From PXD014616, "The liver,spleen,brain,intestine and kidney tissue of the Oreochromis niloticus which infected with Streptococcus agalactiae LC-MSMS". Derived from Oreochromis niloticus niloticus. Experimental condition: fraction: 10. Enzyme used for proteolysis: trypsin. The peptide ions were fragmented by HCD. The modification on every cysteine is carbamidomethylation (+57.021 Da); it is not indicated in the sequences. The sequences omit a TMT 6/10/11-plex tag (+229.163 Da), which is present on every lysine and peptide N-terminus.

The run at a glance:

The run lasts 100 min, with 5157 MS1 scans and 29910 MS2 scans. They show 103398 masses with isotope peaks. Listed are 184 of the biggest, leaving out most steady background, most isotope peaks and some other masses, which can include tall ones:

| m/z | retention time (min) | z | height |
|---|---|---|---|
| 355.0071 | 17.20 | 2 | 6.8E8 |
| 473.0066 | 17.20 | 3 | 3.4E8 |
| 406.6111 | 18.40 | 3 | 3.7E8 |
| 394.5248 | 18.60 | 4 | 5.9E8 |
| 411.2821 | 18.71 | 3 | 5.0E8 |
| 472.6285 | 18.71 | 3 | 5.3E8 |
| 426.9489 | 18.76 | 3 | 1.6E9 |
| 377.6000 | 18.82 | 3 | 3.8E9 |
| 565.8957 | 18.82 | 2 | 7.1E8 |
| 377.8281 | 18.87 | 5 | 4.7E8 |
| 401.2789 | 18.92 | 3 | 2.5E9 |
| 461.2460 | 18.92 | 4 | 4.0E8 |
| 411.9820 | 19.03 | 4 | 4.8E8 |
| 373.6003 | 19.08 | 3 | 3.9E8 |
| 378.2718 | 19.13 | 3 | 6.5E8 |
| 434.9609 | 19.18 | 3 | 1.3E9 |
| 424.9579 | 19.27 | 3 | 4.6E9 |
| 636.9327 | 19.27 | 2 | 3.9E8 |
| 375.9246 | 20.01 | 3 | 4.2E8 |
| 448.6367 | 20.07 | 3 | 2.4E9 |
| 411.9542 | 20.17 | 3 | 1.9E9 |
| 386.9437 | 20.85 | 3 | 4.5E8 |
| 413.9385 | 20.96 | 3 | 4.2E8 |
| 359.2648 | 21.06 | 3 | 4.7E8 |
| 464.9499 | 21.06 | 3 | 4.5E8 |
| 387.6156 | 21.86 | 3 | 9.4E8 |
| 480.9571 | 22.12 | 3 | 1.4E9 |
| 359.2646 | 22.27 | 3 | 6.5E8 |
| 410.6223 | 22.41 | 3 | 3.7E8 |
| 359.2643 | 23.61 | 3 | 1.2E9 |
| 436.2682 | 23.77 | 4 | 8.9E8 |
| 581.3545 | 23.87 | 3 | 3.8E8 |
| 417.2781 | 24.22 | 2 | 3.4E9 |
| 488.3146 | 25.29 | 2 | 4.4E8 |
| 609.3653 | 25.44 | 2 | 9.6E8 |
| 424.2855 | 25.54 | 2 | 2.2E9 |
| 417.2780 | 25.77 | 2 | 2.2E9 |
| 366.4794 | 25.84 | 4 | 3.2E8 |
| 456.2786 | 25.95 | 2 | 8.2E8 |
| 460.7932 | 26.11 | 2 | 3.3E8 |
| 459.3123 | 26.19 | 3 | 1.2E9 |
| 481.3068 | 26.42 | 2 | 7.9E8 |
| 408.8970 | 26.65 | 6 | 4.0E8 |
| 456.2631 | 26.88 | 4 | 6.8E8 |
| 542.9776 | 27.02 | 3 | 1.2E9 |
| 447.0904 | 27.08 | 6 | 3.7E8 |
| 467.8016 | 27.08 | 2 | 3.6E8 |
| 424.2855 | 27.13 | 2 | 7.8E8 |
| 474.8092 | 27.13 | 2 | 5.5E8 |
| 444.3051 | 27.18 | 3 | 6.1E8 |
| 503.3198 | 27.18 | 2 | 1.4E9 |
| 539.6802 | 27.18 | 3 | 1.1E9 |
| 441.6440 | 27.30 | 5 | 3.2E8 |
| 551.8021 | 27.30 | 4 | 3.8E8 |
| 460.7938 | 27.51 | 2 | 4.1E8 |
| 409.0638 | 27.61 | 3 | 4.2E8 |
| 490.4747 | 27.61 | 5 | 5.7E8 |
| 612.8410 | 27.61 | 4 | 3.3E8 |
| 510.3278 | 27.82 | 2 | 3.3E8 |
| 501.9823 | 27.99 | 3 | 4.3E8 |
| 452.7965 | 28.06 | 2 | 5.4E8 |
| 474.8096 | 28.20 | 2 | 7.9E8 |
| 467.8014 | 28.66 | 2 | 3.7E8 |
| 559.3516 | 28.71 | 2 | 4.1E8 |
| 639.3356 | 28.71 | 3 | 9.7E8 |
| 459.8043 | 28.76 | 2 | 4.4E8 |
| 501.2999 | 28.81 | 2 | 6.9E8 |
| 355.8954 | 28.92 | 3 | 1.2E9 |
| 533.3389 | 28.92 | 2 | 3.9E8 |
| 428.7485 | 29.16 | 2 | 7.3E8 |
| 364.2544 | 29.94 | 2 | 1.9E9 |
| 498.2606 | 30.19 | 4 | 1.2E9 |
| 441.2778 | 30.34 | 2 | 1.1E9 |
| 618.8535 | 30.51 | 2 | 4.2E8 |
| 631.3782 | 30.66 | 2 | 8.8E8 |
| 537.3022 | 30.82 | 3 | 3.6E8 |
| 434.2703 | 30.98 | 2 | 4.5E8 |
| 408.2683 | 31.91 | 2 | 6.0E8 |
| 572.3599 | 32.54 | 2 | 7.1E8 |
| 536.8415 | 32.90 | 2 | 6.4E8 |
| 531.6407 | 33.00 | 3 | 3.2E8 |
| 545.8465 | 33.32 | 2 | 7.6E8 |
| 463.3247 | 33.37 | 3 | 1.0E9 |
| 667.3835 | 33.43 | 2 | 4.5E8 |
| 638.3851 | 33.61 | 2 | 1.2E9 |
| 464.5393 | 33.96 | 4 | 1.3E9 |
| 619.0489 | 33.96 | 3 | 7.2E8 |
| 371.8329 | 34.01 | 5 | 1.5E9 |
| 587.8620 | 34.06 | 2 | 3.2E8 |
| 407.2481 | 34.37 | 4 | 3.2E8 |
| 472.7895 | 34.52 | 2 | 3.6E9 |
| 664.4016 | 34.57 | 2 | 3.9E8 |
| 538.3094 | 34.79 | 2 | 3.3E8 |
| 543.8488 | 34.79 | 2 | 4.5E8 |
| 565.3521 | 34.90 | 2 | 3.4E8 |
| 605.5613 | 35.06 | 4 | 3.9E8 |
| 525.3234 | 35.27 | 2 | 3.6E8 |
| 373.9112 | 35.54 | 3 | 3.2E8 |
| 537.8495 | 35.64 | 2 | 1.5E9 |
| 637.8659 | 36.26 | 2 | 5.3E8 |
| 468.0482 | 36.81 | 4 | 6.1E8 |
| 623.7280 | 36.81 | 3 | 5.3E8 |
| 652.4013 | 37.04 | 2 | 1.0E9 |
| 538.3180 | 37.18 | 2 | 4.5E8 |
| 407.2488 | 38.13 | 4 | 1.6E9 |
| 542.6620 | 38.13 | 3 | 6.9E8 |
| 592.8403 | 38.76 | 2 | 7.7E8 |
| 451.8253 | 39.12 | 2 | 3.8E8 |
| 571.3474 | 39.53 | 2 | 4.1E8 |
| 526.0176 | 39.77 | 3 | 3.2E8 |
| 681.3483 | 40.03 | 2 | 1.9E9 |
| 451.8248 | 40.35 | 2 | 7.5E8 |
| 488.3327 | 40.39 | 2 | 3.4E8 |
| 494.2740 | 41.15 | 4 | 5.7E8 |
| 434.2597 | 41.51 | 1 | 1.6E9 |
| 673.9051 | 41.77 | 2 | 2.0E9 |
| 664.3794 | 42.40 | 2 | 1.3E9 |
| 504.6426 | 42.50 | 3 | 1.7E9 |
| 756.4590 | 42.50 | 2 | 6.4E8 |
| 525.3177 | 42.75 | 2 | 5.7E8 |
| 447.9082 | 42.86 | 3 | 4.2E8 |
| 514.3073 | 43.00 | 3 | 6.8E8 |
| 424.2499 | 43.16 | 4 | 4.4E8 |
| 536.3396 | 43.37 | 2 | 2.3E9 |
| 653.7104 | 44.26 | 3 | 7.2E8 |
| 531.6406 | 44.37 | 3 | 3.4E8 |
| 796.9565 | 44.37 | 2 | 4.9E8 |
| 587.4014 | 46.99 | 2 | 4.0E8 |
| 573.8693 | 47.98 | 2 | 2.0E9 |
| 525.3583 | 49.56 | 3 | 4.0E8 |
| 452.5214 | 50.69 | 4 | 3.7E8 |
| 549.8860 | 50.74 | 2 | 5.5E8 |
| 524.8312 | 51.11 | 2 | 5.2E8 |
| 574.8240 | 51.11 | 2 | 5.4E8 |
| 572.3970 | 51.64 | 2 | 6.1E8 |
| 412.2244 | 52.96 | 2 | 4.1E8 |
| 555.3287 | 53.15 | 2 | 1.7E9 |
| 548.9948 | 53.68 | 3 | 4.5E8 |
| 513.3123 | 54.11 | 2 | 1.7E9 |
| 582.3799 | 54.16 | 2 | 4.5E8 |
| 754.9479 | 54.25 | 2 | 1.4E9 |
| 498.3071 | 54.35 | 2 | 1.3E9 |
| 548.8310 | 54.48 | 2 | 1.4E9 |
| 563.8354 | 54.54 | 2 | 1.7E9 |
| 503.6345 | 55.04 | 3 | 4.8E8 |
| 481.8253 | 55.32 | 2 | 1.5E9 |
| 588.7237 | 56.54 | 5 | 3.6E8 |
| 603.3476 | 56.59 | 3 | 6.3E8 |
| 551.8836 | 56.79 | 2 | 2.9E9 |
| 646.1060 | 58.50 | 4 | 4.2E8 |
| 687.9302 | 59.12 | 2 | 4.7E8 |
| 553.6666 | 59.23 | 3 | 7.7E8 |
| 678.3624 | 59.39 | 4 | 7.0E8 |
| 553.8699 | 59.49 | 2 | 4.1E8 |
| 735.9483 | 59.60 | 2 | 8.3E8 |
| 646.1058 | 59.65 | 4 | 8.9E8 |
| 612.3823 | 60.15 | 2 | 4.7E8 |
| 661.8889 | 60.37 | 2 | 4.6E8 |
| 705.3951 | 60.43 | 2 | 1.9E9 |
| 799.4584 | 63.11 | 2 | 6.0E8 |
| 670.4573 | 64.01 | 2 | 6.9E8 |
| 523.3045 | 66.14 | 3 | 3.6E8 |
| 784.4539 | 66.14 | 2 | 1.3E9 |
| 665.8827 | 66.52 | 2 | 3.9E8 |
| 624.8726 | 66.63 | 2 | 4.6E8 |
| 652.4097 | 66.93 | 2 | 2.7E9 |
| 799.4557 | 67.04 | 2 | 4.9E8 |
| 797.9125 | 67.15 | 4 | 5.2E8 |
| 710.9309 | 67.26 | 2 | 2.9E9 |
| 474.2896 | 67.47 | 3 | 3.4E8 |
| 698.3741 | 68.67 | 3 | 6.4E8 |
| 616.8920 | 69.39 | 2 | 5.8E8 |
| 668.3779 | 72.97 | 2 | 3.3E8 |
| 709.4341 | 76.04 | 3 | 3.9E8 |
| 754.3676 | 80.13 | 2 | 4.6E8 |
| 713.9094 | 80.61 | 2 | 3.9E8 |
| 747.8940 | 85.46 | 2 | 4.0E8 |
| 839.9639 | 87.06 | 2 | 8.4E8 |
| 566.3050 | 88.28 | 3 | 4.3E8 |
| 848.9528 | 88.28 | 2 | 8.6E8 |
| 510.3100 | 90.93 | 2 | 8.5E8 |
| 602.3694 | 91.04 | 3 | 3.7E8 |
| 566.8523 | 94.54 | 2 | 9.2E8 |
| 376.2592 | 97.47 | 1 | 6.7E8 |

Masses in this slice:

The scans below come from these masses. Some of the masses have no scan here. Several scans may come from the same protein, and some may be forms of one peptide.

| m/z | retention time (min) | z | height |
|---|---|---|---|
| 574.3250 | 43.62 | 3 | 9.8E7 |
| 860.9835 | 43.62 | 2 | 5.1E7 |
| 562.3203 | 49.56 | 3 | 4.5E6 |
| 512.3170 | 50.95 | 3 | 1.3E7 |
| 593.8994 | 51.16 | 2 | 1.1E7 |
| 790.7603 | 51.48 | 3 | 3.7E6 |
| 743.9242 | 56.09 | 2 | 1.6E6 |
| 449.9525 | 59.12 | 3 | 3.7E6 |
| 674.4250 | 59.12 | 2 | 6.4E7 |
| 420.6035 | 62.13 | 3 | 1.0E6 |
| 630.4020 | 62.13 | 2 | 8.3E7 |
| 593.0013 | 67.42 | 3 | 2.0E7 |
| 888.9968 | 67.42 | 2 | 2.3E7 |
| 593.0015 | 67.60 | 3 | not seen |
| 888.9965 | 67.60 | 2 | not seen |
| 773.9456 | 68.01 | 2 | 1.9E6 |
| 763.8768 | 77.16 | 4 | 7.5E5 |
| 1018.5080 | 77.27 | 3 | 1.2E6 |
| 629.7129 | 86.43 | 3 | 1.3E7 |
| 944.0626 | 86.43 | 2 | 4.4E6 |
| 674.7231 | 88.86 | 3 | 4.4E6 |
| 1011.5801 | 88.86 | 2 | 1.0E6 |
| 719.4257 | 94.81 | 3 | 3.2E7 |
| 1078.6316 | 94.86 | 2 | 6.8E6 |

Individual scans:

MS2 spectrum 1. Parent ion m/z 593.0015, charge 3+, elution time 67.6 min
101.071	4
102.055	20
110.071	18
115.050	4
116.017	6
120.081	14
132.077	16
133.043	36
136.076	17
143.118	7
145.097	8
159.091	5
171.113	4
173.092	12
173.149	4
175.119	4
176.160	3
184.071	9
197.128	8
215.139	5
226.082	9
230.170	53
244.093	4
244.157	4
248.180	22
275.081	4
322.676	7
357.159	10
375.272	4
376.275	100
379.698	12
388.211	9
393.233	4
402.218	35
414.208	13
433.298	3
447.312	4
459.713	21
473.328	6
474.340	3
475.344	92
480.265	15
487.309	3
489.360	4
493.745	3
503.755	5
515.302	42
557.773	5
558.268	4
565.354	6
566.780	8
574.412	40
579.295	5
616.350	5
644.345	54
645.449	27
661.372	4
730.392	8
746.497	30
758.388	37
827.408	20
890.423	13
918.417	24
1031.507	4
Potential peptides: {"GDIENCLTAVVK": 0.99}
Protein: Annexin (ANXA1, A0A669D2R2)
Peak identities:
  102.055 imm. E
  133.043 imm. C(cam)
  143.118 int. AV-28
  145.097 int. TA-28
  171.113 int. AV
  173.092 int. TA
  197.128 int. LT-18
  215.139 int. LT
  226.082 int. EN-18
  230.170 whole tag
  244.093 int. EN
  275.081 int. NC
  376.275 y1
  402.218 b2
  475.344 y2
  487.309 a3
  515.302 b3
  574.412 y3
  616.350 a4
  644.345 b4
  645.449 y4
  730.392 a5
  746.497 y5
  758.388 b5
  890.423 a6
  918.417 b6
  1031.507 b7

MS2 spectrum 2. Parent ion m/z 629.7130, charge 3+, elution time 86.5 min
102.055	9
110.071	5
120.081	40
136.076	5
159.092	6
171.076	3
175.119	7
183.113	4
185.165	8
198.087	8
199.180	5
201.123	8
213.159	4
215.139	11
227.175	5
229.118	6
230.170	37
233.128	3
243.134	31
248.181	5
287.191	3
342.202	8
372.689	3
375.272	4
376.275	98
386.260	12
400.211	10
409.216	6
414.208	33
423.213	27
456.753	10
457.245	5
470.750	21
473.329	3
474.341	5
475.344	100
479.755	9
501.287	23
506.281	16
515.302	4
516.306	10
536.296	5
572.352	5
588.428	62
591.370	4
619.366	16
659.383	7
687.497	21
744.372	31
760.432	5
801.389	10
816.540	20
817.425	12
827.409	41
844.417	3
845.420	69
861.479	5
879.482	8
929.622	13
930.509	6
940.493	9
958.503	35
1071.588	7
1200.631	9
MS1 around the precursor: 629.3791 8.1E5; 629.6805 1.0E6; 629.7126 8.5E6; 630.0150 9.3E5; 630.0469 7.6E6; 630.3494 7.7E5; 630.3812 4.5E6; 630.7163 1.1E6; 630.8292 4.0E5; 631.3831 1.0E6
Potential peptides: {"GVDENTIIEVLVK": 0.99}
Protein: Annexin (ANXA1, A0A669D2R2)
Peak identities:
  102.055 imm. E
  185.165 int. VL-28
  199.180 int. II-28
  201.123 int. EV-28
  213.159 int. VL
  215.139 int. TI
  227.175 int. II
  229.118 int. EV
  230.170 whole tag
  243.134 int. IE
  287.191 b1
  342.202 int. IEV
  376.275 y1
  386.260 b2
  475.344 y2
  501.287 b3
  588.428 y3
  687.497 y4
  744.372 b5
  816.540 y5
  817.425 a6
  827.409 b6-18
  845.420 b6
  929.622 y6
  930.509 a7
  940.493 b7-18
  958.503 b7
  1071.588 b8
  1200.631 b9

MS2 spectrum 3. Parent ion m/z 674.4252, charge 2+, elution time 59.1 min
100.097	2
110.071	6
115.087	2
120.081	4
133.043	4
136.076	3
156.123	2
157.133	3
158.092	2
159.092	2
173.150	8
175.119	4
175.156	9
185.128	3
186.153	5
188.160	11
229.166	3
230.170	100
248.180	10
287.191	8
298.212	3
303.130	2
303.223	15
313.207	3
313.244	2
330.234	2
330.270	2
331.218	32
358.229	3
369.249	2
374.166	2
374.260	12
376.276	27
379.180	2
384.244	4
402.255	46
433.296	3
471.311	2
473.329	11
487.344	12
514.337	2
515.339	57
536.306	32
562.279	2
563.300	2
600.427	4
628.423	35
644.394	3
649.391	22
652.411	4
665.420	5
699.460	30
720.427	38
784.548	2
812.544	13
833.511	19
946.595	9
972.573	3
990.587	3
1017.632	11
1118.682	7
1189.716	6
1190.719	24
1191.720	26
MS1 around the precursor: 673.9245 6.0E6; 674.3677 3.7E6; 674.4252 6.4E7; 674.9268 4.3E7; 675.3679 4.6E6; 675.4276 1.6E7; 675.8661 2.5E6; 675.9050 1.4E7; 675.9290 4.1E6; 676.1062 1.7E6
Potential peptides: {"TALIALCK": 0.99}
Protein: Annexin (ANXA1, A0A669D2R2)
Peak identities:
  133.043 imm. C(cam)
  157.133 int. AL-28
  185.128 int. AL
  230.170 whole tag
  298.212 int. ALI
  303.223 a1
  331.218 b1
  369.249 int. ALIA
  374.260 a2
  376.276 y1
  384.244 b2-18
  402.255 b2
  487.344 a3
  515.339 b3
  536.306 y2
  600.427 a4
  628.423 b4
  649.391 y3
  665.420 precursor-18^2
  699.460 b5
  720.427 y4
  784.548 a6
  812.544 b6
  833.511 y5
  946.595 y6
  972.573 b7
  1017.632 y7

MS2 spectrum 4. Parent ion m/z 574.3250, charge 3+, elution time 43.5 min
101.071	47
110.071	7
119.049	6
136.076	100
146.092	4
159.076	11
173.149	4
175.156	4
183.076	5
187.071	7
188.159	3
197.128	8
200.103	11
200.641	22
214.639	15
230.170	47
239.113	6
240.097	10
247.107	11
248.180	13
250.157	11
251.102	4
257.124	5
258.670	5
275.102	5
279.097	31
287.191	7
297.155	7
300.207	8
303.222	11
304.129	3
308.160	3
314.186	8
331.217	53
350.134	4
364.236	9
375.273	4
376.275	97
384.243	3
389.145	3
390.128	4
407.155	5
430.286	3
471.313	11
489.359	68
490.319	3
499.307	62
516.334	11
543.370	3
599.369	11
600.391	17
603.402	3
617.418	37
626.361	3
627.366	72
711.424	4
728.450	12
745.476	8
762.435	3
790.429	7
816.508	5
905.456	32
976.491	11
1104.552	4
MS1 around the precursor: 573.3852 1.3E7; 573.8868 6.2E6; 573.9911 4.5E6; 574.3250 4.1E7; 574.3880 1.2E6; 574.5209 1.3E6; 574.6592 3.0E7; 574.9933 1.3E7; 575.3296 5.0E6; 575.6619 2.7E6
Potential peptides: {"TPAQYDAQQLK": 0.99}
Protein: Annexin (ANXA1, A0A669D2R2)
Peak identities:
  101.071 imm. Q
  136.076 imm. Y
  159.076 int. DA-28
  187.071 int. DA
  200.103 int. AQ
  230.170 whole tag
  251.102 int. YD-28
  257.124 int. QQ
  279.097 int. YD
  297.155 int. PAQ
  303.222 a1
  331.217 b1
  350.134 int. YDA
  376.275 y1
  407.155 int. QYD
  471.313 a3
  489.359 y2
  499.307 b3
  599.369 a4
  600.391 y3-17
  617.418 y3
  627.366 b4
  728.450 y4-17
  745.476 y4
  762.435 a5
  790.429 b5
  816.508 y5
  905.456 b6
  976.491 b7
  1104.552 b8

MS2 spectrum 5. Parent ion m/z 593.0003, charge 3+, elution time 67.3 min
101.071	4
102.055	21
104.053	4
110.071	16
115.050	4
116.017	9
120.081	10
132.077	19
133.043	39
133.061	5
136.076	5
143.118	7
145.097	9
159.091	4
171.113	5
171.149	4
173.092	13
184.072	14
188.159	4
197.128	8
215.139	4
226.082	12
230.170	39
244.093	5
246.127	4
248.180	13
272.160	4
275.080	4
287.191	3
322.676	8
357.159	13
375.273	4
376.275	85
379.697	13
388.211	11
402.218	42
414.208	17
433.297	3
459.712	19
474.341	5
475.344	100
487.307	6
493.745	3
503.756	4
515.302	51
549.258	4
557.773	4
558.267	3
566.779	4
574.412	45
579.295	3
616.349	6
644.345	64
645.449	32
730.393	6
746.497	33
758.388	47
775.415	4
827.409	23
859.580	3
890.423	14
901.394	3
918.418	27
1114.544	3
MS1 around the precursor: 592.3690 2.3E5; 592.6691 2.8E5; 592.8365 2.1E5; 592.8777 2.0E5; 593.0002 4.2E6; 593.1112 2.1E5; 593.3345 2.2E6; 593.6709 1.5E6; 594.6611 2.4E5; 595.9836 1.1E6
Same precursor as scan 1 and at about the same time. Recurring here: that scan's b4, b5, b6, y1, y2, y3, y4 and y5.
Potential peptides: {"GDIENCLTAVVK": 0.99}
Protein: Annexin (ANXA1, A0A669D2R2)
Peak identities:
  102.055 imm. E
  133.043 imm. C(cam)
  143.118 int. AV-28
  145.097 int. TA-28
  171.113 int. AV
  173.092 int. TA
  197.128 int. LT-18
  215.139 int. LT
  226.082 int. EN-18
  230.170 whole tag
  244.093 int. EN
  272.160 int. TAV
  275.080 int. NC
  287.191 b1
  376.275 y1
  402.218 b2
  475.344 y2
  487.307 a3
  515.302 b3
  574.412 y3
  616.349 a4
  644.345 b4
  645.449 y4
  730.393 a5
  746.497 y5
  758.388 b5
  859.580 y6
  890.423 a6
  901.394 b6-17
  918.418 b6
  1114.544 b8-18

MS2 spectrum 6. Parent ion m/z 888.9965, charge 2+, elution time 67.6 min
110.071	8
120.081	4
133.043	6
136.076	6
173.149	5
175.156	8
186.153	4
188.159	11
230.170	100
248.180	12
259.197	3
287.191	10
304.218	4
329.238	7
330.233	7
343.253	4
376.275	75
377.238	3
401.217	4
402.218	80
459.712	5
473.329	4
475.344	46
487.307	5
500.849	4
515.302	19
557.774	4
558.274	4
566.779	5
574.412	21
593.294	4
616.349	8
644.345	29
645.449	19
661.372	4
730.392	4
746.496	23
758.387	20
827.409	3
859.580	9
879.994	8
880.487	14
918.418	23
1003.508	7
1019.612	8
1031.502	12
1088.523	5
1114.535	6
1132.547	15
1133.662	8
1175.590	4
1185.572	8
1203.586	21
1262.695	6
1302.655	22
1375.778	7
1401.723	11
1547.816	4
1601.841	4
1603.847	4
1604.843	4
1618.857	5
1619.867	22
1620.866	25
Same neutral mass as scan 5, in a different charge state and at about the same time. The peaks in common include scan 5's b5, b6, y1, y2, y3, y4, y5 and y6.
Potential peptides: {"GDIENCLTAVVK": 0.99}
Protein: Annexin (ANXA1, A0A669D2R2)
Peak identities:
  133.043 imm. C(cam)
  230.170 whole tag
  259.197 a1
  287.191 b1
  376.275 y1
  402.218 b2
  475.344 y2
  487.307 a3
  515.302 b3
  574.412 y3
  616.349 a4
  644.345 b4
  645.449 y4
  730.392 a5
  746.496 y5
  758.387 b5
  859.580 y6
  879.994 precursor-18^2
  880.487 precursor-17^2
  918.418 b6
  1003.508 a7
  1019.612 y7
  1031.502 b7
  1114.535 b8-18
  1132.547 b8
  1133.662 y8
  1175.590 a9
  1185.572 b9-18
  1203.586 b9
  1262.695 y9
  1302.655 b10
  1375.778 y10
  1401.723 b11

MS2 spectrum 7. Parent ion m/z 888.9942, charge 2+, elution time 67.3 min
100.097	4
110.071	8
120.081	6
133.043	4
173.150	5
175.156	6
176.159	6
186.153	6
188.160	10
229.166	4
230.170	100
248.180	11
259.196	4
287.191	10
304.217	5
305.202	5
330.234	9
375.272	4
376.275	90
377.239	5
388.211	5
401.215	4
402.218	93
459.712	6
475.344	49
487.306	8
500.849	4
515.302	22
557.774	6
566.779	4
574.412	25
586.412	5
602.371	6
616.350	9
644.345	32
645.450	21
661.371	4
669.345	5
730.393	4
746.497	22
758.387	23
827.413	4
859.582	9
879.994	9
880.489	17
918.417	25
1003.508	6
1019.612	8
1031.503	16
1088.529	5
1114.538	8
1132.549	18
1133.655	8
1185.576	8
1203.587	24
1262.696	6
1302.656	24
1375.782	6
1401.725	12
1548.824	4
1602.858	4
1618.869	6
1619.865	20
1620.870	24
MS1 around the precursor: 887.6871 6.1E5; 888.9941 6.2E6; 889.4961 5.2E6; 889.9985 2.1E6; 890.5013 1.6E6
Same precursor as scan 6 and at about the same time. The peaks in common include scan 6's y3, y4, y5, y6, y7, y8, y9 and y10.
Potential peptides: {"GDIENCLTAVVK": 0.99}
Protein: Annexin (ANXA1, A0A669D2R2)
Peak identities:
  133.043 imm. C(cam)
  230.170 whole tag
  259.196 a1
  287.191 b1
  376.275 y1
  402.218 b2
  475.344 y2
  487.306 a3
  515.302 b3
  574.412 y3
  616.350 a4
  644.345 b4
  645.450 y4
  730.393 a5
  746.497 y5
  758.387 b5
  859.582 y6
  879.994 precursor-18^2
  880.489 precursor-17^2
  918.417 b6
  1003.508 a7
  1019.612 y7
  1031.503 b7
  1114.538 b8-18
  1132.549 b8
  1133.655 y8
  1185.576 b9-18
  1203.587 b9
  1262.696 y9
  1302.656 b10
  1375.782 y10
  1401.725 b11

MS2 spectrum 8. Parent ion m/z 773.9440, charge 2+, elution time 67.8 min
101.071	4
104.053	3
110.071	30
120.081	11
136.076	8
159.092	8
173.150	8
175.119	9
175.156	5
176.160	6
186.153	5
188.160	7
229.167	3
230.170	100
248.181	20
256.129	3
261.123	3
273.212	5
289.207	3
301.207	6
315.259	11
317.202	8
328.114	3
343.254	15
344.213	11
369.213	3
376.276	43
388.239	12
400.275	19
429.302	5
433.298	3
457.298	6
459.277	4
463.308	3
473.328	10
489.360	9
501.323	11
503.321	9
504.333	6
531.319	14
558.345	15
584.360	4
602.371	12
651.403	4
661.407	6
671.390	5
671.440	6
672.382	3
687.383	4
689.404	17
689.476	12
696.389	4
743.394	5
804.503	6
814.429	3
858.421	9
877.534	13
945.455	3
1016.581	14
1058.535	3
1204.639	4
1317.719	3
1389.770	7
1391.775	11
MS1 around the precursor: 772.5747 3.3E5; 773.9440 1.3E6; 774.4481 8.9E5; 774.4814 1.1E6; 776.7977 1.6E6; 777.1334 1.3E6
Potential peptides: {"LGMPDDSILK": 0.99}
Protein: Annexin (ANXA1, A0A669D2R2)
Peak identities:
  104.053 imm. M
  230.170 whole tag
  315.259 a1
  328.114 int. PDD
  343.254 b1
  376.276 y1
  400.275 b2
  489.360 y2
  503.321 a3
  531.319 b3
  689.476 y4
  743.394 b5
  804.503 y5
  858.421 b6
  945.455 b7
  1016.581 y7
  1058.535 b8
  1204.639 y9

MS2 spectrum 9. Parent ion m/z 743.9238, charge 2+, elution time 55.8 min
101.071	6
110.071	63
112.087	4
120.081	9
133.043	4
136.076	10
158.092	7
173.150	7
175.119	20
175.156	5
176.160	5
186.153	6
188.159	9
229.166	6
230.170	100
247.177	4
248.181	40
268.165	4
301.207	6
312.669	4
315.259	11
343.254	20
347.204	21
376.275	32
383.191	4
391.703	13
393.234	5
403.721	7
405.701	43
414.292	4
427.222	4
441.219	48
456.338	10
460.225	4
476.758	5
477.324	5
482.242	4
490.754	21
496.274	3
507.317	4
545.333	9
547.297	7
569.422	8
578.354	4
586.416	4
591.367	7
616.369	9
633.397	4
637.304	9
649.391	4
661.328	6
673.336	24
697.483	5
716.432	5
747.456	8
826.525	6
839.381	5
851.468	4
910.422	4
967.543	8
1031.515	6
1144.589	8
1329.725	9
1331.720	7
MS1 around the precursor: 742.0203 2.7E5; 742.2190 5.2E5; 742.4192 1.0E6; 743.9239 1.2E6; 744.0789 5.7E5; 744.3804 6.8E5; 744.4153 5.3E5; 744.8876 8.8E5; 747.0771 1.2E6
Potential peptides: {"LLLQEAQDTAR": 0.99}
Protein: TRIO and F-actin binding protein b (triobpb, A0A669BJW1)
Peak identities:
  101.071 imm. Q
  112.087 imm. R-17
  158.092 y1-17
  175.119 y1
  230.170 whole tag
  315.259 a1
  343.254 b1
  347.204 y3
  456.338 b2
  569.422 b3
  661.328 y6
  697.483 b4
  826.525 b5
  1031.515 y9
  1144.589 y10
Probable co-eluting peptide: DDVNHAVLAVGYGVNTK, charge 3, m/z 744.08; its peaks: y1 376.275, b2 460.225, y2 477.324, y3 591.367, b4 673.336, y5 747.456, y7 967.543

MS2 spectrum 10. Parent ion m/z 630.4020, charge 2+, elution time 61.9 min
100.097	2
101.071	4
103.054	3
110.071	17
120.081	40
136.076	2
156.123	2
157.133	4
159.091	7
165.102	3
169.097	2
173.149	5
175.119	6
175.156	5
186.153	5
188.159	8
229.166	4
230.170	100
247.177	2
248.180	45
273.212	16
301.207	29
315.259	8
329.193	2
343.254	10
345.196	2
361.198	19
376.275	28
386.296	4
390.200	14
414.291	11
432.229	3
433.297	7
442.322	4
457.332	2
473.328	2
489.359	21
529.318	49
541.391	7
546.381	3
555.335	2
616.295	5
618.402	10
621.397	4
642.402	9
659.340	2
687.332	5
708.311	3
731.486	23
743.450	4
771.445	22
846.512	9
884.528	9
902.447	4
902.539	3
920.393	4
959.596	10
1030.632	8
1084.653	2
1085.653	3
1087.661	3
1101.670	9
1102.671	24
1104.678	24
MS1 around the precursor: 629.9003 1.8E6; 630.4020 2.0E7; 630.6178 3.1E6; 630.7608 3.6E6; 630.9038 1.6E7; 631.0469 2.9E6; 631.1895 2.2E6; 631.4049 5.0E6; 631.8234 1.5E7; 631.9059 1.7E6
Potential peptides: {"ALDLELK": 0.99}
Protein: Annexin (ANXA1, A0A669D2R2)
Peak identities:
  230.170 whole tag
  273.212 a1
  301.207 b1
  376.275 y1
  386.296 a2
  414.291 b2
  489.359 y2
  529.318 b3
  618.402 y3
  621.397 precursor-18^2
  642.402 b4
  731.486 y4
  743.450 a5
  771.445 b5
  846.512 y5
  884.528 b6
  959.596 y6

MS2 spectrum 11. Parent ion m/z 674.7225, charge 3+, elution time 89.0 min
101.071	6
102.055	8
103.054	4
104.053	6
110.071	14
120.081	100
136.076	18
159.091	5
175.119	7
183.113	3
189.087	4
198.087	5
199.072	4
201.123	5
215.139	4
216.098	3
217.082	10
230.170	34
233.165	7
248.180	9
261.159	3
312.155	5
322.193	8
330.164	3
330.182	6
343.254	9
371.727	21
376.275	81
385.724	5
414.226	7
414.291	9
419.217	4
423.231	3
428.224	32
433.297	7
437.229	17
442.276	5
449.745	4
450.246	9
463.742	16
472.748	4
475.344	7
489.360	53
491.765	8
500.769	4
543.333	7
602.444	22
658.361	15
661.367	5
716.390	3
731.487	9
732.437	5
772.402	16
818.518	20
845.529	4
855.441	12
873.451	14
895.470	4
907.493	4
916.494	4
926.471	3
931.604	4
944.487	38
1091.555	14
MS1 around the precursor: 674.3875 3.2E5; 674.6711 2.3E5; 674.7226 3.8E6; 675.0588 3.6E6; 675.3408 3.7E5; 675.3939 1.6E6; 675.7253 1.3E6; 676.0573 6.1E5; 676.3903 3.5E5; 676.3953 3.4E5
Potential peptides: {"LAEDNTAFLSELLK": 0.99}
Protein: Fas (tnfrsf6)-associated via death domain (fadd, A0A669EKL8)
Peak identities:
  102.055 imm. E
  120.081 imm. F
  183.113 int. LS-18
  189.087 int. SE-28
  198.087 int. NT-18
  199.072 int. SE-18
  201.123 int. LS
  216.098 int. NT
  217.082 int. SE
  230.170 whole tag
  233.165 int. FL-28
  261.159 int. FL
  312.155 int. LSE-18
  330.164 int. LSE
  343.254 b1
  376.275 y1
  414.291 b2
  489.360 y2
  543.333 b3
  602.444 y3
  658.361 b4
  731.487 y4
  772.402 b5
  818.518 y5
  855.441 b6-18
  873.451 b6
  916.494 a7
  926.471 b7-18
  931.604 y6
  944.487 b7
  1091.555 b8

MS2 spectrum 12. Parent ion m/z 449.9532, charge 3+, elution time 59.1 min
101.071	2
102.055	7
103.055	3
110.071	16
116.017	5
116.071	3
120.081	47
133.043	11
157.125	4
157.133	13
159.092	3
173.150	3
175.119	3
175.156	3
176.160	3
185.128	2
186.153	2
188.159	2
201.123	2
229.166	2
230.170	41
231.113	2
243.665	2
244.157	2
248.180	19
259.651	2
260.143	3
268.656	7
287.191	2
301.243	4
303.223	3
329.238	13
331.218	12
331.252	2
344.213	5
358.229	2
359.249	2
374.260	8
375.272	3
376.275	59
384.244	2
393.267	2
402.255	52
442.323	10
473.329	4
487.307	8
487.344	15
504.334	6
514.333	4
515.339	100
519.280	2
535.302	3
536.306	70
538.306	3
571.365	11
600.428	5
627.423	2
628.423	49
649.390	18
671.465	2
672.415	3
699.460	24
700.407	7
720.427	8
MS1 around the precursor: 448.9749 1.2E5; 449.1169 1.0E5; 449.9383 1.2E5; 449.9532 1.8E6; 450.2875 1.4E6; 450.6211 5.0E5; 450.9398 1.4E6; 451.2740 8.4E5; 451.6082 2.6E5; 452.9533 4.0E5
Same neutral mass as scan 3, at another charge and at about the same time. Recurring here: that scan's b2, b3, b4, b5, y1, y2, y3 and y4.
Potential peptides: {"TALIALCK": 0.99}
Protein: Annexin (ANXA1, A0A669D2R2)
Peak identities:
  133.043 imm. C(cam)
  157.133 int. AL-28
  185.128 int. AL
  230.170 whole tag
  260.143 y2-17^2
  268.656 y2^2
  303.223 a1
  331.218 b1
  359.249 y1-17
  374.260 a2
  376.275 y1
  384.244 b2-18
  402.255 b2
  487.344 a3
  515.339 b3
  519.280 y2-17
  536.306 y2
  600.428 a4
  628.423 b4
  649.390 y3
  671.465 a5
  699.460 b5
  720.427 y4

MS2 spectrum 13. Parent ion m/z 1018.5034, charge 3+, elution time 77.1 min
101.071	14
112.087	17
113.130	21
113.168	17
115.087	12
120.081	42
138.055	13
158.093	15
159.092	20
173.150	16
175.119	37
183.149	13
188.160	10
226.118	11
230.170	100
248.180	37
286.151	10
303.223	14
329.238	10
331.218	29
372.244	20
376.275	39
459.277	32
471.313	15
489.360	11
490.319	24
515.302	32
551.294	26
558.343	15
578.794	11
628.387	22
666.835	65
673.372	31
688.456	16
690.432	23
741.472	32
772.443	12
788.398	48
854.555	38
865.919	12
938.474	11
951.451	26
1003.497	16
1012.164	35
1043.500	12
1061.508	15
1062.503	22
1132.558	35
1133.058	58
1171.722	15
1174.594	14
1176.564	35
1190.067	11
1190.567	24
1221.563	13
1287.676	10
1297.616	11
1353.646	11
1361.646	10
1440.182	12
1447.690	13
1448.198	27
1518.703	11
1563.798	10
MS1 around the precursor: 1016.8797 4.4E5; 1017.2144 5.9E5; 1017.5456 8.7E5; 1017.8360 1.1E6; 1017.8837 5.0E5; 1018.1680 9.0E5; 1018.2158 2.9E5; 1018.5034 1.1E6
Potential peptides: {"TQVDDWSLLMVSDRPQPSSEFTAGR at M+2": 0.99}
Protein: Protein 4.1 (LOC100702839, A0A669D0K5)
Peak identities:
  101.071 imm. Q
  112.087 imm. R-17
  120.081 imm. F
  158.093 y1-17
  159.092 imm. W
  175.119 y1
  226.118 int. PQ
  230.170 whole tag
  286.151 y3-17
  303.223 a1
  331.218 b1
  459.277 b2
  551.294 y5
  558.343 b3
  666.835 y12^2
  673.372 b4
  788.398 b5
  938.474 b14^2
  951.451 y9
  1012.164 precursor-17^3
  1043.500 b7-18
  1061.508 b7
  1062.503 b7 isotope
  1132.558 y20^2
  1133.058 y20^2 isotope
  1174.594 b8
  1176.564 y11
  1190.067 y21^2
  1190.567 y21^2 isotope
  1287.676 b9
  1447.690 y13

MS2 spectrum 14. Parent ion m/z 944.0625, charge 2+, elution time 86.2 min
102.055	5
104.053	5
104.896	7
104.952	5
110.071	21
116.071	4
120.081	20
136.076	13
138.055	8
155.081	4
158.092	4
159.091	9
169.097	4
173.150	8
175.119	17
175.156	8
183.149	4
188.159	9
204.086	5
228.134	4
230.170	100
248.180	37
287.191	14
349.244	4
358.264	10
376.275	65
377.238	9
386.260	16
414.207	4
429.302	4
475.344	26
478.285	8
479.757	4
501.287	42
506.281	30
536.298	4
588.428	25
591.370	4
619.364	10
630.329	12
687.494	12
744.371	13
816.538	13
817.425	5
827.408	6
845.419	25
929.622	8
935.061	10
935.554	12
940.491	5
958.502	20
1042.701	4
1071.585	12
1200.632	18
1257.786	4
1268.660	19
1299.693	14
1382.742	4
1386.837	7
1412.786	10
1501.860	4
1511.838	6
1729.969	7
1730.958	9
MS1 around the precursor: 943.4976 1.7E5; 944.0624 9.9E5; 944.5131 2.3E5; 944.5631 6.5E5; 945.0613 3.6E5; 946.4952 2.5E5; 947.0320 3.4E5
Same neutral mass as scan 2, at another charge and at about the same time. Recurring here: that scan's b8, b9, y1, y2, y3, y4, y5 and y6.
Potential peptides: {"GVDENTIIEVLVK": 0.99}
Protein: Annexin (ANXA1, A0A669D2R2)
Peak identities:
  102.055 imm. E
  230.170 whole tag
  287.191 b1
  358.264 a2
  376.275 y1
  386.260 b2
  475.344 y2
  501.287 b3
  588.428 y3
  630.329 b4
  687.494 y4
  744.371 b5
  816.538 y5
  817.425 a6
  827.408 b6-18
  845.419 b6
  929.622 y6
  935.061 precursor-18^2
  935.554 precursor-17^2
  940.491 b7-18
  958.502 b7
  1042.701 y7
  1071.585 b8
  1200.632 b9
  1257.786 y9
  1299.693 b10
  1386.837 y10
  1412.786 b11
  1501.860 y11
  1511.838 b12

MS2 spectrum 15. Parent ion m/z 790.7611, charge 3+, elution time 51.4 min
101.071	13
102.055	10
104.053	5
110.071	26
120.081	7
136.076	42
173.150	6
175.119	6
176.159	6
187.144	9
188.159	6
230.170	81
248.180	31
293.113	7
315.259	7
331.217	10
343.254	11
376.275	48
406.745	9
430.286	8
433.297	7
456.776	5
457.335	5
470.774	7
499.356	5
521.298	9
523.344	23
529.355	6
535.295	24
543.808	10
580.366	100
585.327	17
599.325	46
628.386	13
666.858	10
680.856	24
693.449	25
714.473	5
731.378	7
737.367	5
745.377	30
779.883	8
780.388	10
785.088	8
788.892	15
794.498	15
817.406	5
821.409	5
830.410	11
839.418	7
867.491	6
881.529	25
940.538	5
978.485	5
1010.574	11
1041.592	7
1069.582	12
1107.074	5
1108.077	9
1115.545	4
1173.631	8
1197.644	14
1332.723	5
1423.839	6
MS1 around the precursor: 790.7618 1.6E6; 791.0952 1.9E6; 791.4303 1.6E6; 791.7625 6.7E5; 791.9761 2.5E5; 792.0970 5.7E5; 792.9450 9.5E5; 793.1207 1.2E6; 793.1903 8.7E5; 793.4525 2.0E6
Potential peptides: {"IRPSEQEQYESTIGFK": 0.99}
Protein: Protein 4.1 (LOC100702839, A0A669D0K5)
Peak identities:
  101.071 imm. Q
  102.055 imm. E
  120.081 imm. F
  136.076 imm. Y
  230.170 whole tag
  293.113 int. YE
  315.259 a1
  343.254 b1
  376.275 y1
  406.745 b5^2
  470.774 b6^2
  499.356 b2
  523.344 y2
  535.295 b7^2
  580.366 y3
  599.325 b8^2
  680.856 b9^2
  693.449 y4
  745.377 b10^2
  779.883 b11-18^2
  780.388 b11-18^2 isotope
  785.088 precursor-17^3
  788.892 b11^2
  794.498 y5
  830.410 b12-18^2
  839.418 b12^2
  881.529 y6
  940.538 b6
  1010.574 y7
  1041.592 a7
  1069.582 b7
  1173.631 y8
  1197.644 b8

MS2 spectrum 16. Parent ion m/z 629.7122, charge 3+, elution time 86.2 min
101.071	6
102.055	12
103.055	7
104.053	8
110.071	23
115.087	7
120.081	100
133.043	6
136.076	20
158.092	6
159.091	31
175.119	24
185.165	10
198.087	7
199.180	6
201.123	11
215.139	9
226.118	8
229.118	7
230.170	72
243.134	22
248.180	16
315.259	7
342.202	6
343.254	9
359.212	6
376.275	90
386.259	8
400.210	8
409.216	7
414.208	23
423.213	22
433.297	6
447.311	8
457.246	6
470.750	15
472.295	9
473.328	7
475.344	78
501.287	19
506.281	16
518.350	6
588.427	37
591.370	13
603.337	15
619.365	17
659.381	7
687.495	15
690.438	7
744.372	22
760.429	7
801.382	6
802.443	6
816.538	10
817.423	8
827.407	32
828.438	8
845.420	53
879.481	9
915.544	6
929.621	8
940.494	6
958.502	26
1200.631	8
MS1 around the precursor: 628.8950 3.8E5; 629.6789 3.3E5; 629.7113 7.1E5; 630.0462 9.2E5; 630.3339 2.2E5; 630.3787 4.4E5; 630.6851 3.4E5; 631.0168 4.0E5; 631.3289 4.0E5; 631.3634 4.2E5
The same precursor as scan 2 and at about the same time. The peaks in common include scan 2's b7, b9, y1, y2, y3, y4, y5 and y6.
Potential peptides: {"GVDENTIIEVLVK": 0.99}
Protein: Annexin (ANXA1, A0A669D2R2)
Peak identities:
  102.055 imm. E
  230.170 whole tag
  342.202 int. IEV
  376.275 y1
  386.259 b2
  475.344 y2
  501.287 b3
  588.427 y3
  687.495 y4
  744.372 b5
  816.538 y5
  817.423 a6
  827.407 b6-18
  845.420 b6
  929.621 y6
  940.494 b7-18
  958.502 b7
  1200.631 b9

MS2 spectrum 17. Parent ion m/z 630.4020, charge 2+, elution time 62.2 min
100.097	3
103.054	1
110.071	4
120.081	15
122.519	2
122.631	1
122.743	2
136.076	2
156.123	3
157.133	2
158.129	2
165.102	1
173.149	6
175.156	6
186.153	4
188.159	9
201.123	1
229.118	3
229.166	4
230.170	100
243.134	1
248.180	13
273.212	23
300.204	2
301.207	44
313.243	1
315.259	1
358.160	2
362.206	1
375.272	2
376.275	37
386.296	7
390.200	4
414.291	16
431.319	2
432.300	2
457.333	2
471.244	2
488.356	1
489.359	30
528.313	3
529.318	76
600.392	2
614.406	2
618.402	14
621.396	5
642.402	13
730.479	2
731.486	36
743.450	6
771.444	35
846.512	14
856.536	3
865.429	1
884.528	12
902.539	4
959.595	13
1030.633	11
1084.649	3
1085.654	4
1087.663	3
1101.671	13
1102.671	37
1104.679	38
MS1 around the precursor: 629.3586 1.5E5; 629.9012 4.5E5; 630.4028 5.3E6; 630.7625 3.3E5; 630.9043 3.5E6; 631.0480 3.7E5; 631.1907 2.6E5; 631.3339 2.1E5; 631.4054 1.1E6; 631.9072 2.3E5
The same precursor as scan 10 and at about the same time. Shared peaks include that scan's b5, b6, y1, y2, y3, y4, y5 and y6.
Potential peptides: {"ALDLELK": 0.99}
Protein: Annexin (ANXA1, A0A669D2R2)
Peak identities:
  201.123 int. LD-28
  229.118 int. LD
  230.170 whole tag
  243.134 int. LE
  273.212 a1
  301.207 b1
  358.160 int. DLE
  376.275 y1
  386.296 a2
  414.291 b2
  471.244 int. LDLE
  489.359 y2
  529.318 b3
  600.392 y3-18
  614.406 a4
  618.402 y3
  621.396 precursor-18^2
  642.402 b4
  731.486 y4
  743.450 a5
  771.444 b5
  846.512 y5
  856.536 a6
  884.528 b6
  959.595 y6

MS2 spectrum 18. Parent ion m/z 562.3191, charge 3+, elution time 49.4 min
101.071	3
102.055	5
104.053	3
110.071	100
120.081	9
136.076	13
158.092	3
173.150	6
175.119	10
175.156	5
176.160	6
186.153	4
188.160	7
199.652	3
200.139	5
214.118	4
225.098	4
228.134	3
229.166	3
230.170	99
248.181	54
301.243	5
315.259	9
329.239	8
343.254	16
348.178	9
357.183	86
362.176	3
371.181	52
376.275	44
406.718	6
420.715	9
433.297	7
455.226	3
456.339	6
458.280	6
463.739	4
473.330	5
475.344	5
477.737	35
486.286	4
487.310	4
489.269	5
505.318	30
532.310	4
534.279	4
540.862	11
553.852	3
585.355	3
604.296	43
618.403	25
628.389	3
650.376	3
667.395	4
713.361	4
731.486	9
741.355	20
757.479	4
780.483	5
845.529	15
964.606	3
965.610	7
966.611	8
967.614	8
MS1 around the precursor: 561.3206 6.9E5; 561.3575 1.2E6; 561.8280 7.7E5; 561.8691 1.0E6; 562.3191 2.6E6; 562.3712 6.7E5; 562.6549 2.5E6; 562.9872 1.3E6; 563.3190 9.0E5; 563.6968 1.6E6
Potential peptides: {"VCDHVNLLEK": 0.99}
Protein: Protein 4.1 (LOC100702839, A0A669D0K5)
Peak identities:
  102.055 imm. E
  110.071 imm. H
  200.139 int. NL-28
  214.118 int. VN
  228.134 int. NL
  230.170 whole tag
  301.243 a1
  329.239 b1
  362.176 b4-18^2
  371.181 b4^2
  376.275 y1
  420.715 b5^2
  477.737 b6^2
  487.310 y2-18
  489.269 b2
  505.318 y2
  534.279 b7^2
  604.296 b3
  618.403 y3
  713.361 a4
  731.486 y4
  741.355 b4
  845.529 y5

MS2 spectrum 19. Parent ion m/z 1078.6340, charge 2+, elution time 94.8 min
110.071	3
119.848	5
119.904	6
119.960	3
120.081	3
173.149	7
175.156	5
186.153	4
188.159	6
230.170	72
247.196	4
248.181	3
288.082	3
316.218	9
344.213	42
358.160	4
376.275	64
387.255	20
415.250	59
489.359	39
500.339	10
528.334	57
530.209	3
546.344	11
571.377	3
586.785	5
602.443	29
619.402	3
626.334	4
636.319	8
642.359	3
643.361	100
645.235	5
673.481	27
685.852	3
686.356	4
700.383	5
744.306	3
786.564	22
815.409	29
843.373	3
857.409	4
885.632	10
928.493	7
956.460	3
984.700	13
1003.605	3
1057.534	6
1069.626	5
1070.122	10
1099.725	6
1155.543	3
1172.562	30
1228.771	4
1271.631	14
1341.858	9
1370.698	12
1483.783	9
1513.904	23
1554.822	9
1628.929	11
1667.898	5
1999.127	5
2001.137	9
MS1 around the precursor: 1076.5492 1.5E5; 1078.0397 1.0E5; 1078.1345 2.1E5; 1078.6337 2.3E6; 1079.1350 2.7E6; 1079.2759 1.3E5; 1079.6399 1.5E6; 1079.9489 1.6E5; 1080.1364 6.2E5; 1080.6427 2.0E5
Potential peptides: {"NALN(+0.98)GDLEDVVLALLK": 0.99}
Protein: Annexin (ANXA1, A0A669D2R2)
Peak identities:
  230.170 whole tag
  288.082 int. N(+0.98)GD
  316.218 a1
  344.213 b1
  358.160 int. DLE
  376.275 y1
  387.255 a2
  415.250 b2
  489.359 y2
  500.339 a3
  528.334 b3
  602.443 y3
  626.334 b4-17
  643.361 b4
  673.481 y4
  700.383 b5
  786.564 y5
  815.409 b6
  885.632 y6
  928.493 b7
  984.700 y7
  1057.534 b8
  1069.626 precursor-18^2
  1070.122 precursor-17^2
  1099.725 y8
  1155.543 b9-17
  1172.562 b9
  1228.771 y9
  1271.631 b10
  1341.858 y10
  1370.698 b11
  1483.783 b12
  1513.904 y12
  1554.822 b13
  1628.929 y13
  1667.898 b14

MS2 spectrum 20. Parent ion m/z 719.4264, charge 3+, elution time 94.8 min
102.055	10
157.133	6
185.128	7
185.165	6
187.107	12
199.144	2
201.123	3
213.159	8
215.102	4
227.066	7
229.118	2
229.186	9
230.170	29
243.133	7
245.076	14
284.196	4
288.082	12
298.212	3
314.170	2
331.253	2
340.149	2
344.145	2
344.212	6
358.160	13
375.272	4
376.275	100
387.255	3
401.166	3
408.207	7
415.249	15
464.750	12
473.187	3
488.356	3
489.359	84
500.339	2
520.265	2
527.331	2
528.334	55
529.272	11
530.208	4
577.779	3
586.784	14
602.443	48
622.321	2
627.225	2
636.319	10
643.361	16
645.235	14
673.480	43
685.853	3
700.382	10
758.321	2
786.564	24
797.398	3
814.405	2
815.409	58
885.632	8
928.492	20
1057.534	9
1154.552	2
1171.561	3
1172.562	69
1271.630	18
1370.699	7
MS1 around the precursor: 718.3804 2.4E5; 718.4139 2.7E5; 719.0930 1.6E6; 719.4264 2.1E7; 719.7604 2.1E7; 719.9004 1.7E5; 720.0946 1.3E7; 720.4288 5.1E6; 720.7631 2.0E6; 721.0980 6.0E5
The same neutral mass as scan 19, at another charge and at about the same time. Recurring here: scan 19's b10, b11, y1, y2, y3, y4, y5 and y6.
Potential peptides: {"NALN(+0.98)GDLEDVVLALLK": 0.99}
Protein: Annexin (ANXA1, A0A669D2R2)
Peak identities:
  102.055 imm. E
  157.133 int. AL-28
  185.128 int. AL
  185.165 int. VL-28
  187.107 int. DV-28
  199.144 int. VV
  201.123 int. LN(+0.98)-28
  213.159 int. VL
  215.102 int. DV
  227.066 int. ED-18
  229.118 int. LN(+0.98)
  230.170 whole tag
  243.133 int. LE
  245.076 int. ED
  284.196 int. VLA
  288.082 int. N(+0.98)GD
  298.212 int. LAL
  314.170 int. DVV
  340.149 int. DLE-18
  344.145 int. EDV
  344.212 b1
  358.160 int. DLE
  376.275 y1
  387.255 a2
  401.166 int. LN(+0.98)GD
  415.249 b2
  473.187 int. DLED
  489.359 y2
  500.339 a3
  528.334 b3
  602.443 y3
  643.361 b4
  673.480 y4
  700.382 b5
  786.564 y5
  797.398 b6-18
  815.409 b6
  885.632 y6
  928.492 b7
  1057.534 b8
  1154.552 b9-18
  1172.562 b9
  1271.630 b10
  1370.699 b11

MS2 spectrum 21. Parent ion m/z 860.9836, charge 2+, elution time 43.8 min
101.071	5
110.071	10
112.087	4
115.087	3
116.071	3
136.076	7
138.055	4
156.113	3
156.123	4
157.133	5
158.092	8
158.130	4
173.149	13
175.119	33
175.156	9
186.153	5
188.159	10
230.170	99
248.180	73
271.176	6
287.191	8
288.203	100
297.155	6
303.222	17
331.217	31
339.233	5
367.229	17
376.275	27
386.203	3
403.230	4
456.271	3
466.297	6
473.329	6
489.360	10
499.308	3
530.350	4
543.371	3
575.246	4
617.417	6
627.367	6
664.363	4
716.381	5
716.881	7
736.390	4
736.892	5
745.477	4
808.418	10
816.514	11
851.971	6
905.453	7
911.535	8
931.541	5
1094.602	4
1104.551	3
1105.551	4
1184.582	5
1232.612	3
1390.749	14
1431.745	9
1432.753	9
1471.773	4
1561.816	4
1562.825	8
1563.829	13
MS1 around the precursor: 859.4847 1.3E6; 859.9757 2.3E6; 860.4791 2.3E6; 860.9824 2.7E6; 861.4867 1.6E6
The same neutral mass as scan 4, at another charge and at about the same time. Shared peaks include that scan's b4, b6, b8, y1, y2, y3, y4 and y5.
Potential peptides: {"TPAQYDAQQLK": 0.99}
Protein: Annexin (ANXA1, A0A669D2R2)
Peak identities:
  101.071 imm. Q
  136.076 imm. Y
  230.170 whole tag
  297.155 int. PAQ
  303.222 a1
  331.217 b1
  376.275 y1
  489.360 y2
  499.308 b3
  575.246 int. PAQYD
  617.417 y3
  627.367 b4
  745.477 y4
  816.514 y5
  905.453 b6
  931.541 y6
  1094.602 y7
  1104.551 b8
  1105.551 b8 isotope
  1232.612 b9
  1390.749 y10

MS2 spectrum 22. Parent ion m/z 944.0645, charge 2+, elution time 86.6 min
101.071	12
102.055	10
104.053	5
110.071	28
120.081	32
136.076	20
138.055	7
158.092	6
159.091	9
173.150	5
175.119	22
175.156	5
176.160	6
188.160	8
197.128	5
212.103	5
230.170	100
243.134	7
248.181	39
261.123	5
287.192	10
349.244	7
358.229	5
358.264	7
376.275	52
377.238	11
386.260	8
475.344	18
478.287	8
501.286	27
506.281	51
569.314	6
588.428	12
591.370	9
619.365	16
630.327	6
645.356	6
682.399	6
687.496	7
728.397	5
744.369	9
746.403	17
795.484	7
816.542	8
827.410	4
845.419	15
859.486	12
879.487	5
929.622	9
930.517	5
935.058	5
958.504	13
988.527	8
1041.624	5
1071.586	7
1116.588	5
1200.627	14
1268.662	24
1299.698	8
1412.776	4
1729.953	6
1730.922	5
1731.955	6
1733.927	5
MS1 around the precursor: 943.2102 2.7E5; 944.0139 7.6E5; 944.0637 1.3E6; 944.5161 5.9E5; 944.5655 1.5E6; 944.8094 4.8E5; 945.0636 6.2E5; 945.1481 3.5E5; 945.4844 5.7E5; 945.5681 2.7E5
The same neutral mass as scan 16, at another charge and at about the same time. Shared peaks include that scan's b7, b9, y1, y2, y3, y4, y5 and y6.
Potential peptides: {"GVDENTIIEVLVK": 0.99}
Protein: Annexin (ANXA1, A0A669D2R2)
Peak identities:
  102.055 imm. E
  230.170 whole tag
  287.192 b1
  358.264 a2
  376.275 y1
  386.260 b2
  475.344 y2
  501.286 b3
  588.428 y3
  630.327 b4
  687.496 y4
  744.369 b5
  816.542 y5
  827.410 b6-18
  845.419 b6
  929.622 y6
  935.058 precursor-18^2
  958.504 b7
  1071.586 b8
  1200.627 b9
  1299.698 b10
  1412.776 b11

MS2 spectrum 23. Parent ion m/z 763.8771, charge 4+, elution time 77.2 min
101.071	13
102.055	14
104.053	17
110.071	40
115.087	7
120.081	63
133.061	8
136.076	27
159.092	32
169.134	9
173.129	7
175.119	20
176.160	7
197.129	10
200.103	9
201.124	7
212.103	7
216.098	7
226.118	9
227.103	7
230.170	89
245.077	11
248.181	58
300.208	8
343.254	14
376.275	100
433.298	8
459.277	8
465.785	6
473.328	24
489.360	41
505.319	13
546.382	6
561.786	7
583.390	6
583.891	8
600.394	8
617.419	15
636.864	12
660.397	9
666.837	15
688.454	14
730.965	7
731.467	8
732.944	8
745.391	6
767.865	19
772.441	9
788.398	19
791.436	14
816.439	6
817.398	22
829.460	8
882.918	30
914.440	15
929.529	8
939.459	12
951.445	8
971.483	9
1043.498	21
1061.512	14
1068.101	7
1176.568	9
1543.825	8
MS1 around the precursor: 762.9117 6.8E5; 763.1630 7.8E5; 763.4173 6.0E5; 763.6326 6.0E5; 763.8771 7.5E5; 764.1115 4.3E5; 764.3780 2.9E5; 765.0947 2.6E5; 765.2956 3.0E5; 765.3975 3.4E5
Potential peptides: {"TQVDDWSLLMVSDRPQPSSEFTAGR at M+1": 0.90}
Protein: Protein 4.1 (LOC100702839, A0A669D0K5)
Peak identities:
  101.071 imm. Q
  102.055 imm. E
  104.053 imm. M
  120.081 imm. F
  159.092 imm. W
  175.119 y1
  230.170 whole tag
  459.277 b2
  666.837 y12^2
  767.865 y14^2
  788.398 b5
  817.398 y15^2
  882.918 y16^2
  939.459 y17^2
  951.445 y9
  1043.498 b7-18
  1061.512 b7
  1176.568 y11

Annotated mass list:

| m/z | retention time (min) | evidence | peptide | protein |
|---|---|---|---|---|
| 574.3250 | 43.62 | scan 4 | TPAQYDAQQLK | ANXA1 |
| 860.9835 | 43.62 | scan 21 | TPAQYDAQQLK | ANXA1 |
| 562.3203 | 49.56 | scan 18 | VCDHVNLLEK | Protein 4.1 (A0A669D0K5) |
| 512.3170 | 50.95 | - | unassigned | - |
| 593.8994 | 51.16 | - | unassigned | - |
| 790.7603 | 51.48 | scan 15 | IRPSEQEQYESTIGFK | Protein 4.1 (A0A669D0K5) |
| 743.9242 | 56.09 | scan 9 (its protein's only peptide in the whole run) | LLLQEAQDTAR | triobpb (rests on one peptide) |
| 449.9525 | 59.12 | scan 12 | TALIALCK | ANXA1 |
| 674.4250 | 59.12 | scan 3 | TALIALCK | ANXA1 |
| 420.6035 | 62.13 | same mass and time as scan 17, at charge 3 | ALDLELK | ANXA1 |
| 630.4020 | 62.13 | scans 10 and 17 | ALDLELK | ANXA1 |
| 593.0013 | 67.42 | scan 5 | GDIENCLTAVVK | ANXA1 |
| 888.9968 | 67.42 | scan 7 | GDIENCLTAVVK | ANXA1 |
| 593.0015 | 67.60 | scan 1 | GDIENCLTAVVK | ANXA1 |
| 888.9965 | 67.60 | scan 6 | GDIENCLTAVVK | ANXA1 |
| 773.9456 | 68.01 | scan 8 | LGMPDDSILK | ANXA1 |
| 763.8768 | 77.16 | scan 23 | TQVDDWSLLMVSDRPQPSSEFTAGR at M+1 | Protein 4.1 (A0A669D0K5) |
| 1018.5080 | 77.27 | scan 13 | TQVDDWSLLMVSDRPQPSSEFTAGR at M+2 | Protein 4.1 (A0A669D0K5) |
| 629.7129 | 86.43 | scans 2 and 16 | GVDENTIIEVLVK | ANXA1 |
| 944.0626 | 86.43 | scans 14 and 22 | GVDENTIIEVLVK | ANXA1 |
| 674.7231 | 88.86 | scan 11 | LAEDNTAFLSELLK | fadd |
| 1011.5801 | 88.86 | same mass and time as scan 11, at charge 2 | LAEDNTAFLSELLK | fadd |
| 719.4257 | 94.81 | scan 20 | NALN(+0.98)GDLEDVVLALLK | ANXA1 |
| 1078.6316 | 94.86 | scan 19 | NALN(+0.98)GDLEDVVLALLK | ANXA1 |

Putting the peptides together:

- Scans 1, 2, 3, 4, 5, 6, 7, 8, 10, 12, 14, 16, 17, 19, 20, 21 and 22: 7 peptides of Annexin (ANXA1, A0A669D2R2). These scans cover residues 39-48, 76-88, 115-141, 195-202 and 266-284 of its 362 residues.
- Scans 13, 15, 18 and 23: 3 peptides of Protein 4.1 (LOC100702839, A0A669D0K5). These scans cover residues 553-562, 765-780 and 878-902 of its 2306 residues.